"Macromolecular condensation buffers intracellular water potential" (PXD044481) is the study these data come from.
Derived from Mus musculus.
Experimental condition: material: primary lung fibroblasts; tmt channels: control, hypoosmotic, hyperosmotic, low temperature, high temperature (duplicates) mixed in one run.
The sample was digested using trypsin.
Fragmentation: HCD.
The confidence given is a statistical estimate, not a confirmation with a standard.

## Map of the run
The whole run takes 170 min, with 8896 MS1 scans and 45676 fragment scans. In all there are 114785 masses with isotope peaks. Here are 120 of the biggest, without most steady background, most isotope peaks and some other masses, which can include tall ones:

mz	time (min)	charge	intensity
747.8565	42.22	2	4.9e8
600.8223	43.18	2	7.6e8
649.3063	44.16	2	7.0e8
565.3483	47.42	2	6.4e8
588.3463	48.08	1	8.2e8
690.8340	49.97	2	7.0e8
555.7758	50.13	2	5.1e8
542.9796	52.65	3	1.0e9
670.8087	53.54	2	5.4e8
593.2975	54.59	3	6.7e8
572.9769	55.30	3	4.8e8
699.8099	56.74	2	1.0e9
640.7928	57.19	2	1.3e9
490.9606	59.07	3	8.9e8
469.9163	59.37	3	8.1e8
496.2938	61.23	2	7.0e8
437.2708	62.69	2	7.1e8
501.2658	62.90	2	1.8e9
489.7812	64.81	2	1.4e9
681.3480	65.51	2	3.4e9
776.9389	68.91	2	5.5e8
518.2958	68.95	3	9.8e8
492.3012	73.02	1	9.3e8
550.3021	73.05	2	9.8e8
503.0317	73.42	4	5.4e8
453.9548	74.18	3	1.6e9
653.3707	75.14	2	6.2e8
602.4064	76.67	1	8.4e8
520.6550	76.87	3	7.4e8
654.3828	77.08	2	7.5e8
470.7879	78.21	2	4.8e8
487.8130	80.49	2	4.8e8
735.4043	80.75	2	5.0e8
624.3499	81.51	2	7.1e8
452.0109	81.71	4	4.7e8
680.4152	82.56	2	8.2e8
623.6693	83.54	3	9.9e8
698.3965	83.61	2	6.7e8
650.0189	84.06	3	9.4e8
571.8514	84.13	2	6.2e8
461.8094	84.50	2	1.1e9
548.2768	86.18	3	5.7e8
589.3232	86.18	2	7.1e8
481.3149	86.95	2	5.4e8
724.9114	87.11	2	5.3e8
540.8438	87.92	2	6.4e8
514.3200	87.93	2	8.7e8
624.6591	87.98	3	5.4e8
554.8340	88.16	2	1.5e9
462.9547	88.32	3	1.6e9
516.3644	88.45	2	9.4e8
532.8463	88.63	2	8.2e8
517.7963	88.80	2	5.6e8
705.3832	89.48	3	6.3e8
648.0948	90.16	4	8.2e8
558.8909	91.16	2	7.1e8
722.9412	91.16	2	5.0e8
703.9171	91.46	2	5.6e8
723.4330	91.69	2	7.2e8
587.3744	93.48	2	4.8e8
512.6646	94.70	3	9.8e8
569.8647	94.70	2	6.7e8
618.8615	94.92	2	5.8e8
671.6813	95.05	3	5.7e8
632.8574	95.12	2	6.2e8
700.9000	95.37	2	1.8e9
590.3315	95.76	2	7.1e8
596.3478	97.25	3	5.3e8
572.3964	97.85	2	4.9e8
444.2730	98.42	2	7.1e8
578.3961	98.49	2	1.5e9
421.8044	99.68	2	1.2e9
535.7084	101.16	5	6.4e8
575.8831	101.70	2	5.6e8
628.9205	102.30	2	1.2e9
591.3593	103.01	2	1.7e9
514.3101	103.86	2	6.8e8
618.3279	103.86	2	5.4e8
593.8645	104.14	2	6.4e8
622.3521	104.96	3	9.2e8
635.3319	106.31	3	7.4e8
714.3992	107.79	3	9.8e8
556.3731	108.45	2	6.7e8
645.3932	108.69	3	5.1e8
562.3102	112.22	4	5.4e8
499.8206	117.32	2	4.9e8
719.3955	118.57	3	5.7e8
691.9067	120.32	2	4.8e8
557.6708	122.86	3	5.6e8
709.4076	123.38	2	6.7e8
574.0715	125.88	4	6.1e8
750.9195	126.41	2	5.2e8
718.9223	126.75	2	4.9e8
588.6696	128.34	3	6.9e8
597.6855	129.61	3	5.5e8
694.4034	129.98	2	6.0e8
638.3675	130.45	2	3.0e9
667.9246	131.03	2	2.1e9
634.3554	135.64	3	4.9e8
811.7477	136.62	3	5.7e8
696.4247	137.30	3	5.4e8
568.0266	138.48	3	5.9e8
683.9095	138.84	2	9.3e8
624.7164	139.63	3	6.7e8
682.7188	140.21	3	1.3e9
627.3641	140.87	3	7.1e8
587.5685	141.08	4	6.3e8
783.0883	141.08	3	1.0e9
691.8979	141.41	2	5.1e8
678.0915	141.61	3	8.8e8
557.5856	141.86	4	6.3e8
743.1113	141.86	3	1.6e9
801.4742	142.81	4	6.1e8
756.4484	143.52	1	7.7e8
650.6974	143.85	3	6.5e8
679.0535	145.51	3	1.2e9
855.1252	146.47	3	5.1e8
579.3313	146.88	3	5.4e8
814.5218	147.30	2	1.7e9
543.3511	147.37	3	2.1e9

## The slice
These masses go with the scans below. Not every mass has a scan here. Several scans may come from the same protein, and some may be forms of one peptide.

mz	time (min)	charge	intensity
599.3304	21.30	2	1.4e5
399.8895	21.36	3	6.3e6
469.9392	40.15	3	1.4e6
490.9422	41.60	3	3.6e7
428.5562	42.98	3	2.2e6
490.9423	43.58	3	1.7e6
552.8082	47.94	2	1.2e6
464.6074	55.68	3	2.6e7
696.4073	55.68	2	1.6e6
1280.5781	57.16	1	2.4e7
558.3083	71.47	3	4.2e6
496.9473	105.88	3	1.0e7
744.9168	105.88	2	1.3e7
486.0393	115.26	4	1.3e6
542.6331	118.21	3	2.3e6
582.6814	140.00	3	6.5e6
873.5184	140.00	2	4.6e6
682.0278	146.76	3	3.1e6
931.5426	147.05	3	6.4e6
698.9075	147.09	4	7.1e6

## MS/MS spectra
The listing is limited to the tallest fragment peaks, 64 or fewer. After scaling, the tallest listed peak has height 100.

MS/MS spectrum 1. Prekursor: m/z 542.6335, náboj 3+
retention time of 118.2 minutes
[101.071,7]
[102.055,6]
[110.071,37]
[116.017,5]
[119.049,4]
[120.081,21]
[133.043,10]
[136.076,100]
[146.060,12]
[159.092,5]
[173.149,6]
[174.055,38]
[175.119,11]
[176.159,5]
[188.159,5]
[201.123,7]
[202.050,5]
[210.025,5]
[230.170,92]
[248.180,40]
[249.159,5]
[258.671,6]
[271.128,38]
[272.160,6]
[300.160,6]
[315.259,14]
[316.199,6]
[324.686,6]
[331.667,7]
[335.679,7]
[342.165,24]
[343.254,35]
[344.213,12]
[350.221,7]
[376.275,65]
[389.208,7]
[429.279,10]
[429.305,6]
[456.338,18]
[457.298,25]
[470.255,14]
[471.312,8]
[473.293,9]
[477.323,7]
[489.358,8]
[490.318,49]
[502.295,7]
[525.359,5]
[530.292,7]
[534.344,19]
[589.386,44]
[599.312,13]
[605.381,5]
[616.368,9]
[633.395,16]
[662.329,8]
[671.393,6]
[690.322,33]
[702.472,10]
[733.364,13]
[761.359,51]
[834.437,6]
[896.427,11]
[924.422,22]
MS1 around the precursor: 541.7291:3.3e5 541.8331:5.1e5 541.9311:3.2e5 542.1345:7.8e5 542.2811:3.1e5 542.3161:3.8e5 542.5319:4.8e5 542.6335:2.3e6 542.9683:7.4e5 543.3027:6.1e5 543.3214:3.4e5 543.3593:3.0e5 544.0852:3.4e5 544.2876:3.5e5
Peptide call: (tmt)-NWC(cam)AYIVNK(tmt) (prob. 0.99)
Source protein: EMILIN-2 (Emilin2, Q8K482)
Labelled peaks: {"133.04": "Imm-C(cam)", "136.08": "Imm-Y", "159.09": "Imm-W", "230.17": "tag ion", "344.21": "b1", "376.28": "y1", "473.29": "y2-NH3", "490.32": "y2", "502.30": "a2", "530.29": "b2", "589.39": "y3", "662.33": "a3", "690.32": "b3", "702.47": "y4", "733.36": "a4", "761.36": "b4", "896.43": "a5", "924.42": "b5"}

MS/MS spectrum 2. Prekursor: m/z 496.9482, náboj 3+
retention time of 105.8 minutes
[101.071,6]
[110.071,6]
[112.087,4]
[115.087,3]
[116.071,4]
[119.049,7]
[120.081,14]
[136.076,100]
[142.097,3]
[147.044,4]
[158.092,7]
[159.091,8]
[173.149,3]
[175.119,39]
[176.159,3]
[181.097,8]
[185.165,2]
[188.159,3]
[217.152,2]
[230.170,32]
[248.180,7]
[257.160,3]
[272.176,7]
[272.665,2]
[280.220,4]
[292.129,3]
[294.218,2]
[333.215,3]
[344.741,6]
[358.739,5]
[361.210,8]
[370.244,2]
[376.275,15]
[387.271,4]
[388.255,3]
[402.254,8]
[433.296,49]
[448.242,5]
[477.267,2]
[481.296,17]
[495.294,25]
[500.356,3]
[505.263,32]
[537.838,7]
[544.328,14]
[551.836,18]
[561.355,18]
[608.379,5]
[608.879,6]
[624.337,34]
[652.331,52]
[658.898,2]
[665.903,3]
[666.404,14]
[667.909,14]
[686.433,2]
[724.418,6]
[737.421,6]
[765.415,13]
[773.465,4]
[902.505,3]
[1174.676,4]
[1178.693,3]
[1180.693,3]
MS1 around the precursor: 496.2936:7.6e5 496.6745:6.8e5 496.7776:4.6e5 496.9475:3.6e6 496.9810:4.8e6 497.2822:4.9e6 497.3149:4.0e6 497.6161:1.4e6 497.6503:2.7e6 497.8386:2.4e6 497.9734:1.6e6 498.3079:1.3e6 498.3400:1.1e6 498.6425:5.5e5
Peptide call: (tmt)-MSGFIYQGK(tmt) (prob. 0.99)
Source protein: Rho guanine nucleotide exchange factor 7 (Arhgef7, Q9ES28)
Labelled peaks: {"101.07": "Imm-Q", "120.08": "Imm-F", "136.08": "Imm-Y", "217.15": "y2++", "230.17": "tag ion", "272.67": "y3-NH3++", "292.13": "int(YQ)", "333.22": "a1", "361.21": "b1", "376.28": "y1", "433.30": "y2", "448.24": "b2", "477.27": "a3", "505.26": "b3", "544.33": "y3-NH3", "561.36": "y3", "624.34": "a4", "652.33": "b4", "724.42": "y4", "737.42": "a5", "765.42": "b5"}
Apparently also in the isolation window: (tmt)-K(tmt)ESWILVR/3 at m/z 496.98, with y1 175.12, y3 387.27, y4 500.36, y5 686.43, y6 773.47, y7 902.51

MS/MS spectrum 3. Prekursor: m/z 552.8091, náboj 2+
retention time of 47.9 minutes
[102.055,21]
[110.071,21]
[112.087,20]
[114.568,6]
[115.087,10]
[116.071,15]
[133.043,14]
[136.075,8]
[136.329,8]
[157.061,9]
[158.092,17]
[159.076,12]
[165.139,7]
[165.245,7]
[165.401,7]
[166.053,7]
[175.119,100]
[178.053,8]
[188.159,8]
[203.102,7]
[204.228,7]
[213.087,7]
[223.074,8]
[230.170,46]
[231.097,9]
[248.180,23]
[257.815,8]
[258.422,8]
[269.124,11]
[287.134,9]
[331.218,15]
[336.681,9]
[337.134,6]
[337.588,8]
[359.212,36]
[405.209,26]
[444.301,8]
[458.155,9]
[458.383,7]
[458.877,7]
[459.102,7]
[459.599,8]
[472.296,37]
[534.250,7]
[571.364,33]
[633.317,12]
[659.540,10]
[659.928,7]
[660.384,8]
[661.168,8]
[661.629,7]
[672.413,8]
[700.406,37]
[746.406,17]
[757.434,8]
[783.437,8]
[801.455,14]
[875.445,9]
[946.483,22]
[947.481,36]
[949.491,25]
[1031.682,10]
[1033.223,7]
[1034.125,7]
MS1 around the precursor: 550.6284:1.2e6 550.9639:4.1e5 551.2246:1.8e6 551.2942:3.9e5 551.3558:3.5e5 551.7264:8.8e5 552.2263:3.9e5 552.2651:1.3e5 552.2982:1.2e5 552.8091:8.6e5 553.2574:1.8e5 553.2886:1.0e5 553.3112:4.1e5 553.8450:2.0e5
Peptide call: (tmt)-ELVETER (prob. 0.60); or (tmt)-EIVETER (prob. 0.35)
Source protein: Triple functional domain protein (Trio, Q0KL02) (or a close relative)
Labelled peaks, assuming the first: {"102.06": "Imm-E", "112.09": "Imm-R-NH3", "158.09": "y1-NH3", "175.12": "y1", "203.10": "int(ET-CO)", "213.09": "int(ET-H2O)", "230.17": "tag ion", "231.10": "int(ET)", "287.13": "y2-NH3", "331.22": "a1", "359.21": "b1", "405.21": "y3", "444.30": "a2", "472.30": "b2", "534.25": "y4", "571.36": "b3", "633.32": "y5", "672.41": "a4", "700.41": "b4", "746.41": "y6", "783.44": "b5-H2O", "801.46": "b5"}

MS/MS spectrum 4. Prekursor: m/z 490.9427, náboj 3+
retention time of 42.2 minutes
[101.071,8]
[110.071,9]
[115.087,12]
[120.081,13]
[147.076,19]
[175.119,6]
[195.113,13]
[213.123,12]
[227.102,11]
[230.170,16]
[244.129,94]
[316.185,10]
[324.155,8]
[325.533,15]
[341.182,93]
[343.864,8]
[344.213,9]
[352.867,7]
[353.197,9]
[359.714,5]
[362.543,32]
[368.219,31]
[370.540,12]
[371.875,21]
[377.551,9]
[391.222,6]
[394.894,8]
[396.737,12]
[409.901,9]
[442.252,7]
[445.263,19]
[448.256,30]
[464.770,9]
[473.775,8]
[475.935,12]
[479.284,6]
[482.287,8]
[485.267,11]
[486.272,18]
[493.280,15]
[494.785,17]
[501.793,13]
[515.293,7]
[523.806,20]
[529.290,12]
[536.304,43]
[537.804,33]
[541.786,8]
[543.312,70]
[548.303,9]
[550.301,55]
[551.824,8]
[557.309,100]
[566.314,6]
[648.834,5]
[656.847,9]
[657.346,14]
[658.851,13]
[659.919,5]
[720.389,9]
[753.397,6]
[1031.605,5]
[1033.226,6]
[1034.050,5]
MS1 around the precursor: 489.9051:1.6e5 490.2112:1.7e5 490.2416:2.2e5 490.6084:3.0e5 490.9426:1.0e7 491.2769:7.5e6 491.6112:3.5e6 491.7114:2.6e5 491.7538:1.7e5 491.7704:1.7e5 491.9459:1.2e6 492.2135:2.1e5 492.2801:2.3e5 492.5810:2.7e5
Peptide call: (tmt)-GGFGR(me2)GRGQPPQ (prob. 0.45); or (tmt)-GGFGRGR(me2)GQPPQ (prob. 0.45)
Source protein: Small ribosomal subunit protein eS10 (Rps10, P63325)
Labelled peaks, assuming the first: {"101.07": "Imm-Q", "120.08": "Imm-F", "147.08": "y1", "227.10": "y2-NH3", "230.17": "tag ion", "244.13": "y2", "324.16": "y3-NH3", "341.18": "y3", "344.21": "b2", "464.77": "b7-NH3++", "485.27": "p-NH3+++", "493.28": "b8-NH3++", "501.79": "b8++", "548.30": "b4", "557.31": "b9-NH3++"}

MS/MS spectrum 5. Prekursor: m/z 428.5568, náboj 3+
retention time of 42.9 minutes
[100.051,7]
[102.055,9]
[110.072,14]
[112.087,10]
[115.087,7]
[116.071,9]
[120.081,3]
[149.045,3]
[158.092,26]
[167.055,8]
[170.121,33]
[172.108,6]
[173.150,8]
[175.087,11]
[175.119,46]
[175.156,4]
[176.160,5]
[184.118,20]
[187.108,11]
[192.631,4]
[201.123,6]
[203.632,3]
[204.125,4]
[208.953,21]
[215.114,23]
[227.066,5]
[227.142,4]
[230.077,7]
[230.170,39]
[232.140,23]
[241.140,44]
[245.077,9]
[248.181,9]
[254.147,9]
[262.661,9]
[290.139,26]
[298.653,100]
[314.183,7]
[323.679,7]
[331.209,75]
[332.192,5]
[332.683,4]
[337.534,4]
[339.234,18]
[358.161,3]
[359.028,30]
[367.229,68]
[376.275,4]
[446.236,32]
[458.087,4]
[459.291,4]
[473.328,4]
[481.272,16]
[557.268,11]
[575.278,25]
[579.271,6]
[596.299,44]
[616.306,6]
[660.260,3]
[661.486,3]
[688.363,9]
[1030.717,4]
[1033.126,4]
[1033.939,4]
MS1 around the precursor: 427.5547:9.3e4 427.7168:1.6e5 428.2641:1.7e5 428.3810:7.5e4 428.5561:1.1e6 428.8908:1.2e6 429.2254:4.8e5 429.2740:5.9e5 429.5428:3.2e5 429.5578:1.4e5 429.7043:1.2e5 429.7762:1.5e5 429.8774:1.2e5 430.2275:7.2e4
Peptide call: (tmt)-HNDLEDVGR (prob. 0.99)
Source protein: Alanine--tRNA ligase, mitochondrial (Aars2, Q14CH7)
Labelled peaks: {"102.06": "Imm-E", "110.07": "Imm-H", "112.09": "Imm-R-NH3", "158.09": "y1-NH3", "175.12": "y1", "184.12": "b1++", "215.11": "y2-NH3", "227.07": "int(ED-H2O)", "230.08": "int(ND)", "230.17": "tag ion", "232.14": "y2", "241.14": "b2++", "245.08": "int(ED)", "290.14": "b3-NH3++", "298.65": "b3++", "314.18": "y3-NH3", "331.21": "y3", "339.23": "a1", "358.16": "int(DLE)", "367.23": "b1", "446.24": "y4", "481.27": "b2", "557.27": "y5-H2O", "575.28": "y5", "579.27": "b3-NH3", "596.30": "b3", "688.36": "y6"}

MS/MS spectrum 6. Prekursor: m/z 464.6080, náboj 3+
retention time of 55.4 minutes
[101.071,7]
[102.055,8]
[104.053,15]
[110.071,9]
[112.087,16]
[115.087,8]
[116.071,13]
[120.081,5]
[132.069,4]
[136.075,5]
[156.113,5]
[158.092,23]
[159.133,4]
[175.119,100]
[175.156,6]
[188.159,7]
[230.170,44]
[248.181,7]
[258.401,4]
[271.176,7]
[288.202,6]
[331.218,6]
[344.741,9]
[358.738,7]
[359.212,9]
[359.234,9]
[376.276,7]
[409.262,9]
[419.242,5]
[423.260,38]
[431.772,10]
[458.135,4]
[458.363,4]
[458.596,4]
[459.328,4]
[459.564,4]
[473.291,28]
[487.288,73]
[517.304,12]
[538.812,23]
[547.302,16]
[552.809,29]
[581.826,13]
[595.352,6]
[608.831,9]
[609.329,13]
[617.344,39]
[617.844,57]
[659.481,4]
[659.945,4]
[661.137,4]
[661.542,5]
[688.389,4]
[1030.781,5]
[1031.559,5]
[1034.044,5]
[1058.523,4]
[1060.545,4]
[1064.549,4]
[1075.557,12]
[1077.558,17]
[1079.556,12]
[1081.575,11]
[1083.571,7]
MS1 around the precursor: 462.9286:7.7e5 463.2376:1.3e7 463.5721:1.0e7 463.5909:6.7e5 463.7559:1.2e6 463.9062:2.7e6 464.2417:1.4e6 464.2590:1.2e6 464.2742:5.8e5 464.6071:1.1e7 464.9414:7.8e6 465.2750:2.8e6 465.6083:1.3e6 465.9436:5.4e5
Peptide call: (tmt)-EK(tmt)EQMLR (prob. 0.99)
Source protein: Ezrin (Ezr, P26040)
Labelled peaks: {"101.07": "Imm-Q", "102.06": "Imm-E", "104.05": "Imm-M", "112.09": "Imm-R-NH3", "158.09": "y1-NH3", "175.12": "y1", "230.17": "tag ion", "271.18": "y2-NH3", "288.20": "y2", "331.22": "a1", "358.74": "b2++", "359.21": "b1", "419.24": "y3", "423.26": "b3++", "487.29": "b4++", "517.30": "y6++", "547.30": "y4", "552.81": "b5++"}

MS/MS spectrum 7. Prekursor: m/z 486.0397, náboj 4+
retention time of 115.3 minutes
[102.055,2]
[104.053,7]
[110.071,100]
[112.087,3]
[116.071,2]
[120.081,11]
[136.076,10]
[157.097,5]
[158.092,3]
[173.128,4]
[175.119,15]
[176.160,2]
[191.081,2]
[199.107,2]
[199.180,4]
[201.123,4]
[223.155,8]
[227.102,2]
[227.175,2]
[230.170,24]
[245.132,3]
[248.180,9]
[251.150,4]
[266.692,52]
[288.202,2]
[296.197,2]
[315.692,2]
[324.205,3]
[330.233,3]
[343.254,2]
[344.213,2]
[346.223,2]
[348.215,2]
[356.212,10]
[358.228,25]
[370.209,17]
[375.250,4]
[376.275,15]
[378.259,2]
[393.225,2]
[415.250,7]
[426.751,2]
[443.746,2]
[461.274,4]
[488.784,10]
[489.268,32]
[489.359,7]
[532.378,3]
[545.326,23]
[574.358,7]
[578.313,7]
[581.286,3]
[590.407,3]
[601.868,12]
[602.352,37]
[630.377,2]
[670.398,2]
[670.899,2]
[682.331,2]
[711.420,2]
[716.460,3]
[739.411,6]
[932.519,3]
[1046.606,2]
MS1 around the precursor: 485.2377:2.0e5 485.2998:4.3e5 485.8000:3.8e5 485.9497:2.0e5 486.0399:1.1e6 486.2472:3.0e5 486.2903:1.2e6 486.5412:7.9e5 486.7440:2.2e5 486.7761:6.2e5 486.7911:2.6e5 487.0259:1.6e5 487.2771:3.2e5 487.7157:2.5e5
Peptide call: (tmt)-QMLHILSLEDK(tmt)R (prob. 0.99)
Source protein: Phospholipid-transporting ATPase ABCA3 (Abca3, Q8R420)
Labelled peaks: {"102.06": "Imm-E", "104.05": "Imm-M", "110.07": "Imm-H", "112.09": "Imm-R-NH3", "158.09": "y1-NH3", "173.13": "int(LS-CO)", "175.12": "y1", "199.18": "int(IL-CO)", "201.12": "int(LS)", "223.16": "int(LH-CO)", "227.18": "int(IL)", "230.17": "tag ion", "245.13": "int(ML)", "251.15": "int(LH)", "266.69": "y2++", "315.69": "y3-NH3++", "324.21": "y3++", "330.23": "a1", "358.23": "b1", "370.21": "b4++", "426.75": "b5++", "461.27": "a2", "488.78": "y6++", "489.27": "b2", "532.38": "y2", "545.33": "y7++", "574.36": "a3", "601.87": "y8++", "602.35": "b3", "630.38": "y3-NH3", "670.40": "y9++", "670.90": "y9++ iso1", "711.42": "a4", "739.41": "b4"}

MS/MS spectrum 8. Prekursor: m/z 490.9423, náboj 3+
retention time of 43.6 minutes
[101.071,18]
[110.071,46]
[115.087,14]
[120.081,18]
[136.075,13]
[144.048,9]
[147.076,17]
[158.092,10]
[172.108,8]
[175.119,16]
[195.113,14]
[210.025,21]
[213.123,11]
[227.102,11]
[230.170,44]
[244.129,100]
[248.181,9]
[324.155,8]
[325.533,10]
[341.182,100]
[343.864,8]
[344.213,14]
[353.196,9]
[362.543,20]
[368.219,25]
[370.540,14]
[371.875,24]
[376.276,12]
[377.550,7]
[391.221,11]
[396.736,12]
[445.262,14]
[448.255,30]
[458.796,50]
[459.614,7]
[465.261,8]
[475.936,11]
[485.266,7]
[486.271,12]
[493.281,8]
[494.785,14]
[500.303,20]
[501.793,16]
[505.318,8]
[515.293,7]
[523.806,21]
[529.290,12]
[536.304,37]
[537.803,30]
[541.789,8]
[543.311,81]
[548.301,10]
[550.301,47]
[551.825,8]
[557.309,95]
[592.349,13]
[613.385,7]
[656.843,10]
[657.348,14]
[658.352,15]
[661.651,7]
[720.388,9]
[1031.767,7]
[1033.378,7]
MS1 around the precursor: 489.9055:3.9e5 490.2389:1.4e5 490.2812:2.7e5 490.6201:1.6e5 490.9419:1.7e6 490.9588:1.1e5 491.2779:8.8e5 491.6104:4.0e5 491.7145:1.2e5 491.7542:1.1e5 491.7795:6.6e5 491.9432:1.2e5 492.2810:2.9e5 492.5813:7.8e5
Peptide call: (tmt)-GGFGR(me2)GRGQPPQ (prob. 0.45); or (tmt)-GGFGRGR(me2)GQPPQ (prob. 0.45)
Source protein: Small ribosomal subunit protein eS10 (Rps10, P63325)
Labelled peaks, assuming the first: {"101.07": "Imm-Q", "120.08": "Imm-F", "147.08": "y1", "227.10": "y2-NH3", "230.17": "tag ion", "244.13": "y2", "324.16": "y3-NH3", "341.18": "y3", "344.21": "b2", "485.27": "p-NH3+++", "493.28": "b8-NH3++", "501.79": "b8++", "548.30": "b4", "557.31": "b9-NH3++"}

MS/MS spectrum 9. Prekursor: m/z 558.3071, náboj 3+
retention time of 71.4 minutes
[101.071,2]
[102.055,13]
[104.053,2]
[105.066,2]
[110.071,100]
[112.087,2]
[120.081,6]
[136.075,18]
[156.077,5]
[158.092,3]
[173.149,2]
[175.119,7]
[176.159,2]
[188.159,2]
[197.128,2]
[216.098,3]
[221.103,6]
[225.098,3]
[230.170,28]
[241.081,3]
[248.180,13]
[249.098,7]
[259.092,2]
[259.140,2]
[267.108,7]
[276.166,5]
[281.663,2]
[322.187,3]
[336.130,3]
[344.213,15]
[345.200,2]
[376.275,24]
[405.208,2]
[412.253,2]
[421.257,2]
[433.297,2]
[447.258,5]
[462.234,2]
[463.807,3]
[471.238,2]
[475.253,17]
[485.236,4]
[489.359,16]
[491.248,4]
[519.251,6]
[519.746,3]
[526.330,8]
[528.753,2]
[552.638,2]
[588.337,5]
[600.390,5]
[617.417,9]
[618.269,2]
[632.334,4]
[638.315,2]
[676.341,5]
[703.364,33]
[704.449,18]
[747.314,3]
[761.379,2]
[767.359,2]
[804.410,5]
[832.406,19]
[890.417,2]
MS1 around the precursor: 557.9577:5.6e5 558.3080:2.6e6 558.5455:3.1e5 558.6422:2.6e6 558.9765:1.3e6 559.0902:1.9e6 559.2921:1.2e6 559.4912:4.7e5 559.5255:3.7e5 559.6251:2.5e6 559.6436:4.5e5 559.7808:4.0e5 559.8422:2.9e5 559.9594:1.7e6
Peptide call: (tmt)-NMIDEHSQLK(tmt) (prob. 0.99)
Source protein: Triple functional domain protein (Trio, Q0KL02)
Labelled peaks: {"101.07": "Imm-Q", "102.06": "Imm-E", "104.05": "Imm-M", "110.07": "Imm-H", "216.10": "int(SQ)", "225.10": "int(HS)", "230.17": "tag ion", "249.10": "int(EH-H2O)", "267.11": "int(EH)", "344.21": "b1", "376.28": "y1", "412.25": "y5-H2O++", "421.26": "y5++", "447.26": "a2", "475.25": "b2", "485.24": "b6++", "489.36": "y2", "519.75": "b7-H2O++", "528.75": "b7++", "588.34": "b3", "600.39": "y3-NH3", "617.42": "y3", "703.36": "b4", "704.45": "y4", "804.41": "a5", "832.41": "b5"}

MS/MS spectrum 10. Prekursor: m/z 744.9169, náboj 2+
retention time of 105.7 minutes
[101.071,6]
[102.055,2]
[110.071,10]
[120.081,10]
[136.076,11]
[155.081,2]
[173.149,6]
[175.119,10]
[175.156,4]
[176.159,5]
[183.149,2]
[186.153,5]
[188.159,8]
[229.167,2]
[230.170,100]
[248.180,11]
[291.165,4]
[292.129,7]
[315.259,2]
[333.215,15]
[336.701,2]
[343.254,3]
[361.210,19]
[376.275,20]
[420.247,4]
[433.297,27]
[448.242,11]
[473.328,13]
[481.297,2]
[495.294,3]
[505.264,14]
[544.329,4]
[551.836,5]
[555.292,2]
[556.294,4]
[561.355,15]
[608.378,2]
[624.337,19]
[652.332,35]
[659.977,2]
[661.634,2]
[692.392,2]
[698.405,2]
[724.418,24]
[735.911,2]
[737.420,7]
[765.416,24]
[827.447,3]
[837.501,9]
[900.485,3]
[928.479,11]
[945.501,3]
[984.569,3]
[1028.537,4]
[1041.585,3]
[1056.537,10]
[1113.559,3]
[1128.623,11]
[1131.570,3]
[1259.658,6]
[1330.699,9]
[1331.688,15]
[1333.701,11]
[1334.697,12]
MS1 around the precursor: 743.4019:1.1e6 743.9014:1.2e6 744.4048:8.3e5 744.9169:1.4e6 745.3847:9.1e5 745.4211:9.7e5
The same neutral mass as scan 2, at another charge and at about the same time. Recurring here: that scan's b2, b3, b4, b5, y1, y2, y3 and y4.
Peptide call: (tmt)-MSGFIYQGK(tmt) (prob. 0.99)
Source protein: Rho guanine nucleotide exchange factor 7 (Arhgef7, Q9ES28)
Labelled peaks: {"101.07": "Imm-Q", "120.08": "Imm-F", "136.08": "Imm-Y", "230.17": "tag ion", "292.13": "int(YQ)", "333.22": "a1", "361.21": "b1", "376.28": "y1", "420.25": "a2", "433.30": "y2", "448.24": "b2", "505.26": "b3", "544.33": "y3-NH3", "561.36": "y3", "624.34": "a4", "652.33": "b4", "724.42": "y4", "735.91": "p-H2O++", "737.42": "a5", "765.42": "b5", "837.50": "y5", "900.49": "a6", "928.48": "b6", "984.57": "y6", "1028.54": "a7", "1041.59": "y7", "1056.54": "b7", "1113.56": "b8", "1128.62": "y8"}

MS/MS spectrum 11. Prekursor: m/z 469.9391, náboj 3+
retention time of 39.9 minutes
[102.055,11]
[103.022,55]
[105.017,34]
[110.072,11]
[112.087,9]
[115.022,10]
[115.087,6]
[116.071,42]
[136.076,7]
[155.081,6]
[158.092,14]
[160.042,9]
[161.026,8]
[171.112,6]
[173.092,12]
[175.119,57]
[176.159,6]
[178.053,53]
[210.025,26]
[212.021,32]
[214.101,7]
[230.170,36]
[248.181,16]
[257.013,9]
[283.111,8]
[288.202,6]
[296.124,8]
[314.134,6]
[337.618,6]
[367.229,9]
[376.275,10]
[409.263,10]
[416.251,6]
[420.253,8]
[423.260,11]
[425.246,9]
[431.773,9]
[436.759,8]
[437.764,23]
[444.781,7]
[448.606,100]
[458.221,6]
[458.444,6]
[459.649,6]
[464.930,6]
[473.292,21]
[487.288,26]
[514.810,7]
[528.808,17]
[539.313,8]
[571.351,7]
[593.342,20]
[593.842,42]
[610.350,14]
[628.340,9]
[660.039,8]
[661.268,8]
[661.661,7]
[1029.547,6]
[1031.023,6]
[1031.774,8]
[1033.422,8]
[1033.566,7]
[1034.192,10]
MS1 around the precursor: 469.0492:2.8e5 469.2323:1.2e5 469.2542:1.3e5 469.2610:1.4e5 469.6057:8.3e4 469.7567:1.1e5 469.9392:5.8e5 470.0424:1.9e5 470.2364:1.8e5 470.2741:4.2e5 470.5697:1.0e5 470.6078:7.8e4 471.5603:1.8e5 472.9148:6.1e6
Compared with scan 6, this peptide measures about 15.99 Da heavier. The peaks in common include that scan's b3++, b4++, y1 and y2.
Peptide call: (tmt)-EK(tmt)EQM(ox)LR (prob. 0.90)
Source protein: Ezrin (Ezr, P26040)
Labelled peaks: {"102.06": "Imm-E", "112.09": "Imm-R-NH3", "158.09": "y1-NH3", "175.12": "y1", "230.17": "tag ion", "288.20": "y2", "423.26": "b3++", "448.61": "p-CH4SO+++", "487.29": "b4++", "628.34": "y5-CH4SO"}

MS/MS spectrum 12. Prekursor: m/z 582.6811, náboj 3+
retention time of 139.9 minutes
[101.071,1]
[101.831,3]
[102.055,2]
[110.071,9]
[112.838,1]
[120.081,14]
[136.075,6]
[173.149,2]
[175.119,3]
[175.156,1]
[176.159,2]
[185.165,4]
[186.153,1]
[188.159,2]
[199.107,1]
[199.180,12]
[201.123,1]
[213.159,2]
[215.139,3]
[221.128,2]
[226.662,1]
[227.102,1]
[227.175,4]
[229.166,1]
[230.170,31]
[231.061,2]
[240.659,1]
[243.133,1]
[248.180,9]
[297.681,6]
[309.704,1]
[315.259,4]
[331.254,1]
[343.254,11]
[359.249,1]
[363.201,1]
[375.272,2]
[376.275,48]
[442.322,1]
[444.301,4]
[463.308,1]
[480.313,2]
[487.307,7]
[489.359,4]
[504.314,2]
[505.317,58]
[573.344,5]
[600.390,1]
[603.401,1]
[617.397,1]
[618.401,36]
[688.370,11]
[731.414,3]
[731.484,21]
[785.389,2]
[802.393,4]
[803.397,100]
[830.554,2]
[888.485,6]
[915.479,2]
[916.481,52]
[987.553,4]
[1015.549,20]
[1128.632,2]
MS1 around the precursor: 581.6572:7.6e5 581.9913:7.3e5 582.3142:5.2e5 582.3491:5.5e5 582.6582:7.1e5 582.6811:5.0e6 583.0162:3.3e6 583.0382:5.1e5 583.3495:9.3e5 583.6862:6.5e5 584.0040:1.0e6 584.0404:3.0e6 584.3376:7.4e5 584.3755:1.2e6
Peptide call: (tmt)-LTEDDLVLLEK(tmt) (prob. 0.99)
Source protein: Phospholipase A-2-activating protein (Plaa, P27612)
Labelled peaks: {"102.06": "Imm-E", "185.17": "int(LV-CO)", "199.18": "int(LL-CO)", "213.16": "int(LV)", "215.14": "int(LE-CO)", "227.18": "int(LL)", "230.17": "tag ion", "231.06": "int(DD)", "243.13": "int(LE)", "309.70": "y3++", "315.26": "a1", "343.25": "b1", "359.25": "y1-NH3", "376.28": "y1", "444.30": "b2", "487.31": "y2-H2O", "505.32": "y2", "573.34": "b3", "600.39": "y3-H2O", "618.40": "y3", "688.37": "b4", "731.48": "y4", "785.39": "b5-H2O", "803.40": "b5", "830.55": "y5", "888.49": "a6", "916.48": "b6", "987.55": "a7", "1015.55": "b7", "1128.63": "b8"}

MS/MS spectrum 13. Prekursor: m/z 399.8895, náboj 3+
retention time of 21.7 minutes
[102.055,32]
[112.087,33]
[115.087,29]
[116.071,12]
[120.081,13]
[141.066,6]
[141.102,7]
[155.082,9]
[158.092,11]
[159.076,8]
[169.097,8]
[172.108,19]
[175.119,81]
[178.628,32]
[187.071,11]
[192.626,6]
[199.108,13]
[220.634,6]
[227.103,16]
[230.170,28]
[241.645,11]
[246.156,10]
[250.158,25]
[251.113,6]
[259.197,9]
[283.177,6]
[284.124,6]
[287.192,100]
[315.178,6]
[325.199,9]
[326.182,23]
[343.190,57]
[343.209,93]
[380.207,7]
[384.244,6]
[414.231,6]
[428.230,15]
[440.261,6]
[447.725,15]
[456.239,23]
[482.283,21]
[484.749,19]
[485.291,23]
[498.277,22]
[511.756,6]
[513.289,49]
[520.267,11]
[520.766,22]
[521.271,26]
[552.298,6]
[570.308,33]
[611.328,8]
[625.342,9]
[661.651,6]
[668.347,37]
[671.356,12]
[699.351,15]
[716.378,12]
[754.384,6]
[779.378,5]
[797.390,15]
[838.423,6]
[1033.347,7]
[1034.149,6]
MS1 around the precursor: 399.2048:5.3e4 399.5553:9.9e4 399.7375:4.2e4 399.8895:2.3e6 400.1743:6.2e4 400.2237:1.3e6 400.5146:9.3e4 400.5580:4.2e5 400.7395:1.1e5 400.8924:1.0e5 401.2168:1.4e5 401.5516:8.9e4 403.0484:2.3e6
Peptide call: (tmt)-GPEGERPAR (prob. 0.99)
Source protein: Small ribosomal subunit protein eS10 (Rps10, P63325)
Labelled peaks: {"102.06": "Imm-E", "112.09": "Imm-R-NH3", "141.10": "int(PA-CO)", "158.09": "y1-NH3", "159.08": "int(EG-CO)", "169.10": "int(PA)", "172.11": "y3++", "175.12": "y1", "187.07": "int(EG)", "199.11": "int(PE-CO)", "227.10": "int(PE)", "230.17": "tag ion", "241.65": "y4-NH3++", "246.16": "y2", "250.16": "y4++", "259.20": "a1", "284.12": "int(PEG)", "287.19": "b1", "325.20": "y3-H2O", "326.18": "y3-NH3", "343.19": "y6++", "343.21": "y3", "384.24": "b2", "428.23": "b6++", "447.73": "y8-NH3++", "456.24": "y8++", "482.28": "y4-NH3", "485.29": "a3", "513.29": "b3", "552.30": "b4-H2O", "570.31": "b4", "611.33": "y5-NH3", "668.35": "y6-NH3", "671.36": "a5", "699.35": "b5", "797.39": "y7-NH3", "838.42": "b6-NH3"}

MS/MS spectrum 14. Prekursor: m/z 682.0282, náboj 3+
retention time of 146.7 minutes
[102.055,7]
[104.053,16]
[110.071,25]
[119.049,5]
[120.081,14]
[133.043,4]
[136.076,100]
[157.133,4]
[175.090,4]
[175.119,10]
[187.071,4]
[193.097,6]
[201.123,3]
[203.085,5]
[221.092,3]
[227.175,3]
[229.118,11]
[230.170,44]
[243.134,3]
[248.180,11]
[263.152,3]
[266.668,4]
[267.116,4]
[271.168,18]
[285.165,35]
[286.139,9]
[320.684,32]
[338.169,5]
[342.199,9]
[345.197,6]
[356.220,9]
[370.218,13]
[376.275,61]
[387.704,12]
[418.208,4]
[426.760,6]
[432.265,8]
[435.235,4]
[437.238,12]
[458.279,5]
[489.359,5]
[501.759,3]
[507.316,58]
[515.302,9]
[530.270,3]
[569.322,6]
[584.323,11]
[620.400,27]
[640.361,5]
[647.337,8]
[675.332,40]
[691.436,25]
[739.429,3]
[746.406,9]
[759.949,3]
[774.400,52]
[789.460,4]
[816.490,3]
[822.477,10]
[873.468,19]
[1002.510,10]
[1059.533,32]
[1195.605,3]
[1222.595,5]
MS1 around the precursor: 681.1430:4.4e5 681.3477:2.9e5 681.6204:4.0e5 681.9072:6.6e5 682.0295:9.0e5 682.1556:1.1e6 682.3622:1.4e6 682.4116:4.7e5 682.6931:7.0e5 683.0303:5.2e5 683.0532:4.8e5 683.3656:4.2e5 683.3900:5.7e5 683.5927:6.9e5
Peptide call: (tmt)-DLGC(cam)VVEGYMALMK(tmt) (prob. 0.99)
Source protein: Triple functional domain protein (Trio, Q0KL02)
Labelled peaks: {"102.06": "Imm-E", "104.05": "Imm-M", "133.04": "Imm-C(cam)", "136.08": "Imm-Y", "175.09": "int(MA-CO)", "187.07": "int(EG)", "193.10": "int(GY-CO)", "201.12": "int(VE-CO)", "203.09": "int(MA)", "221.09": "int(GY)", "229.12": "int(VE)", "230.17": "tag ion", "286.14": "int(VEG)", "345.20": "b1", "376.28": "y1", "458.28": "b2", "507.32": "y2", "515.30": "b3", "620.40": "y3", "647.34": "a4", "675.33": "b4", "691.44": "y4", "746.41": "a5", "774.40": "b5", "822.48": "y5", "873.47": "b6", "1002.51": "b7", "1059.53": "b8", "1222.60": "b9"}

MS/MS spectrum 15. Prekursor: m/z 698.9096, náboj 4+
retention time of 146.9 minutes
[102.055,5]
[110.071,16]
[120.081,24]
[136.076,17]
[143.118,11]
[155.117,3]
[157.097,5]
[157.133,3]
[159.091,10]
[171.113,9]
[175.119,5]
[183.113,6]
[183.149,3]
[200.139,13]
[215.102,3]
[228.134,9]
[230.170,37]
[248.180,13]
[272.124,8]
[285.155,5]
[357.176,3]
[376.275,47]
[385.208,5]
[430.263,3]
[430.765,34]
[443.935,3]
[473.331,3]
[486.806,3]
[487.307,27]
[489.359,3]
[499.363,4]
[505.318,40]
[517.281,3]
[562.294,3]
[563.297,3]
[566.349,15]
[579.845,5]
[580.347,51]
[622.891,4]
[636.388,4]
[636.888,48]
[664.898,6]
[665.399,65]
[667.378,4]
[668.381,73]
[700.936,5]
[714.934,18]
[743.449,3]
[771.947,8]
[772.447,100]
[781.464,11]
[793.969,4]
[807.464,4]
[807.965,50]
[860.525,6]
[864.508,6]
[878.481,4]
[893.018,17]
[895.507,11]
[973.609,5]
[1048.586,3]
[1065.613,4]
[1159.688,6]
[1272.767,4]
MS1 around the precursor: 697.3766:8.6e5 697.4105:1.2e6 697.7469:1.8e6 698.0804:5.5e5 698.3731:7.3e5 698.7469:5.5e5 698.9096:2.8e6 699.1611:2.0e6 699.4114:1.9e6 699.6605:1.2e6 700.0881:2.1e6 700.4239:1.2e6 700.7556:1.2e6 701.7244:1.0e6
Peptide call: (tmt)-K(tmt)GTDLWLGVDALGLNIYEK(tmt) (prob. 0.99)
Source protein: Ezrin (Ezr, P26040)
Labelled peaks: {"102.06": "Imm-E", "136.08": "Imm-Y", "143.12": "int(LG-CO)", "157.10": "int(GV)", "159.09": "Imm-W", "171.11": "int(LG)", "200.14": "int(LN-CO)", "215.10": "int(VD)", "228.13": "int(LN)", "230.17": "tag ion", "272.12": "int(GVD)", "285.16": "int(GLN)", "357.18": "int(DALG)", "376.28": "y1", "385.21": "int(LGVD)", "430.77": "b4++", "487.31": "b5++", "505.32": "y2", "580.35": "b6++", "636.89": "b7++", "665.40": "b8++", "668.38": "y3", "714.93": "b9++", "772.45": "b10++", "781.46": "y4", "807.97": "b11++", "860.53": "b4", "864.51": "b12++", "878.48": "y5-NH3", "893.02": "b13++", "895.51": "y5", "973.61": "b5", "1048.59": "y7-NH3", "1065.61": "y7", "1159.69": "b6", "1272.77": "b7"}

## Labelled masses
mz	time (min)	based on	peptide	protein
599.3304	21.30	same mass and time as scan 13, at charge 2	(tmt)-GPEGERPAR	Rps10
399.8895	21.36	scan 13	(tmt)-GPEGERPAR	Rps10
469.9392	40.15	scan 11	(tmt)-EK(tmt)EQM(ox)LR	Ezr
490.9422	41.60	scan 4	(tmt)-GGFGR(me2)GRGQPPQ (site uncertain)	Rps10
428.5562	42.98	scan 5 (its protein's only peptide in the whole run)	(tmt)-HNDLEDVGR	Aars2 (rests on one peptide)
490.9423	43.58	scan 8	(tmt)-GGFGR(me2)GRGQPPQ (site uncertain)	Rps10
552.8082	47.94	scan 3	(tmt)-ELVETER (I or L uncertain)	Trio (or a close relative)
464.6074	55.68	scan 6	(tmt)-EK(tmt)EQMLR	Ezr
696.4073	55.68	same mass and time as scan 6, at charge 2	(tmt)-EK(tmt)EQMLR	Ezr
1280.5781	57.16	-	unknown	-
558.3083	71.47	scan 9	(tmt)-NMIDEHSQLK(tmt)	Trio
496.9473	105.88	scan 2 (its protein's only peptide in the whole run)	(tmt)-MSGFIYQGK(tmt)	Arhgef7 (rests on one peptide)
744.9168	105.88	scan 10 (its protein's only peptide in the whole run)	(tmt)-MSGFIYQGK(tmt)	Arhgef7 (rests on one peptide)
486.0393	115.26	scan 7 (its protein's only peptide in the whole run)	(tmt)-QMLHILSLEDK(tmt)R	Abca3 (rests on one peptide)
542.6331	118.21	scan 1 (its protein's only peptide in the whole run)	(tmt)-NWC(cam)AYIVNK(tmt)	Emilin2 (rests on one peptide)
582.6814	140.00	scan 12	(tmt)-LTEDDLVLLEK(tmt)	Plaa
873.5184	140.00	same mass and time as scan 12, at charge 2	(tmt)-LTEDDLVLLEK(tmt)	Plaa
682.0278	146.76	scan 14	(tmt)-DLGC(cam)VVEGYMALMK(tmt)	Trio
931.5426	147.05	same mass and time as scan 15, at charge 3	(tmt)-K(tmt)GTDLWLGVDALGLNIYEK(tmt)	Ezr
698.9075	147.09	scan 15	(tmt)-K(tmt)GTDLWLGVDALGLNIYEK(tmt)	Ezr

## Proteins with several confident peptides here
- Scans 3, 9 and 14: 3 peptides of Triple functional domain protein (Trio, Q0KL02). These scans cover residues 255-264, 1976-1982 and 1987-2000 of its 3102 residues. 1 of the peptides could also come from a close relative.
- Scans 4, 8 and 13: 2 peptides of Small ribosomal subunit protein eS10 (Rps10, P63325). These scans cover residues 108-116 and 154-165 of its 165 residues.
- Scans 6, 11 and 15: 2 peptides of Ezrin (Ezr, P26040). These scans cover residues 212-230 and 336-342 of its 586 residues.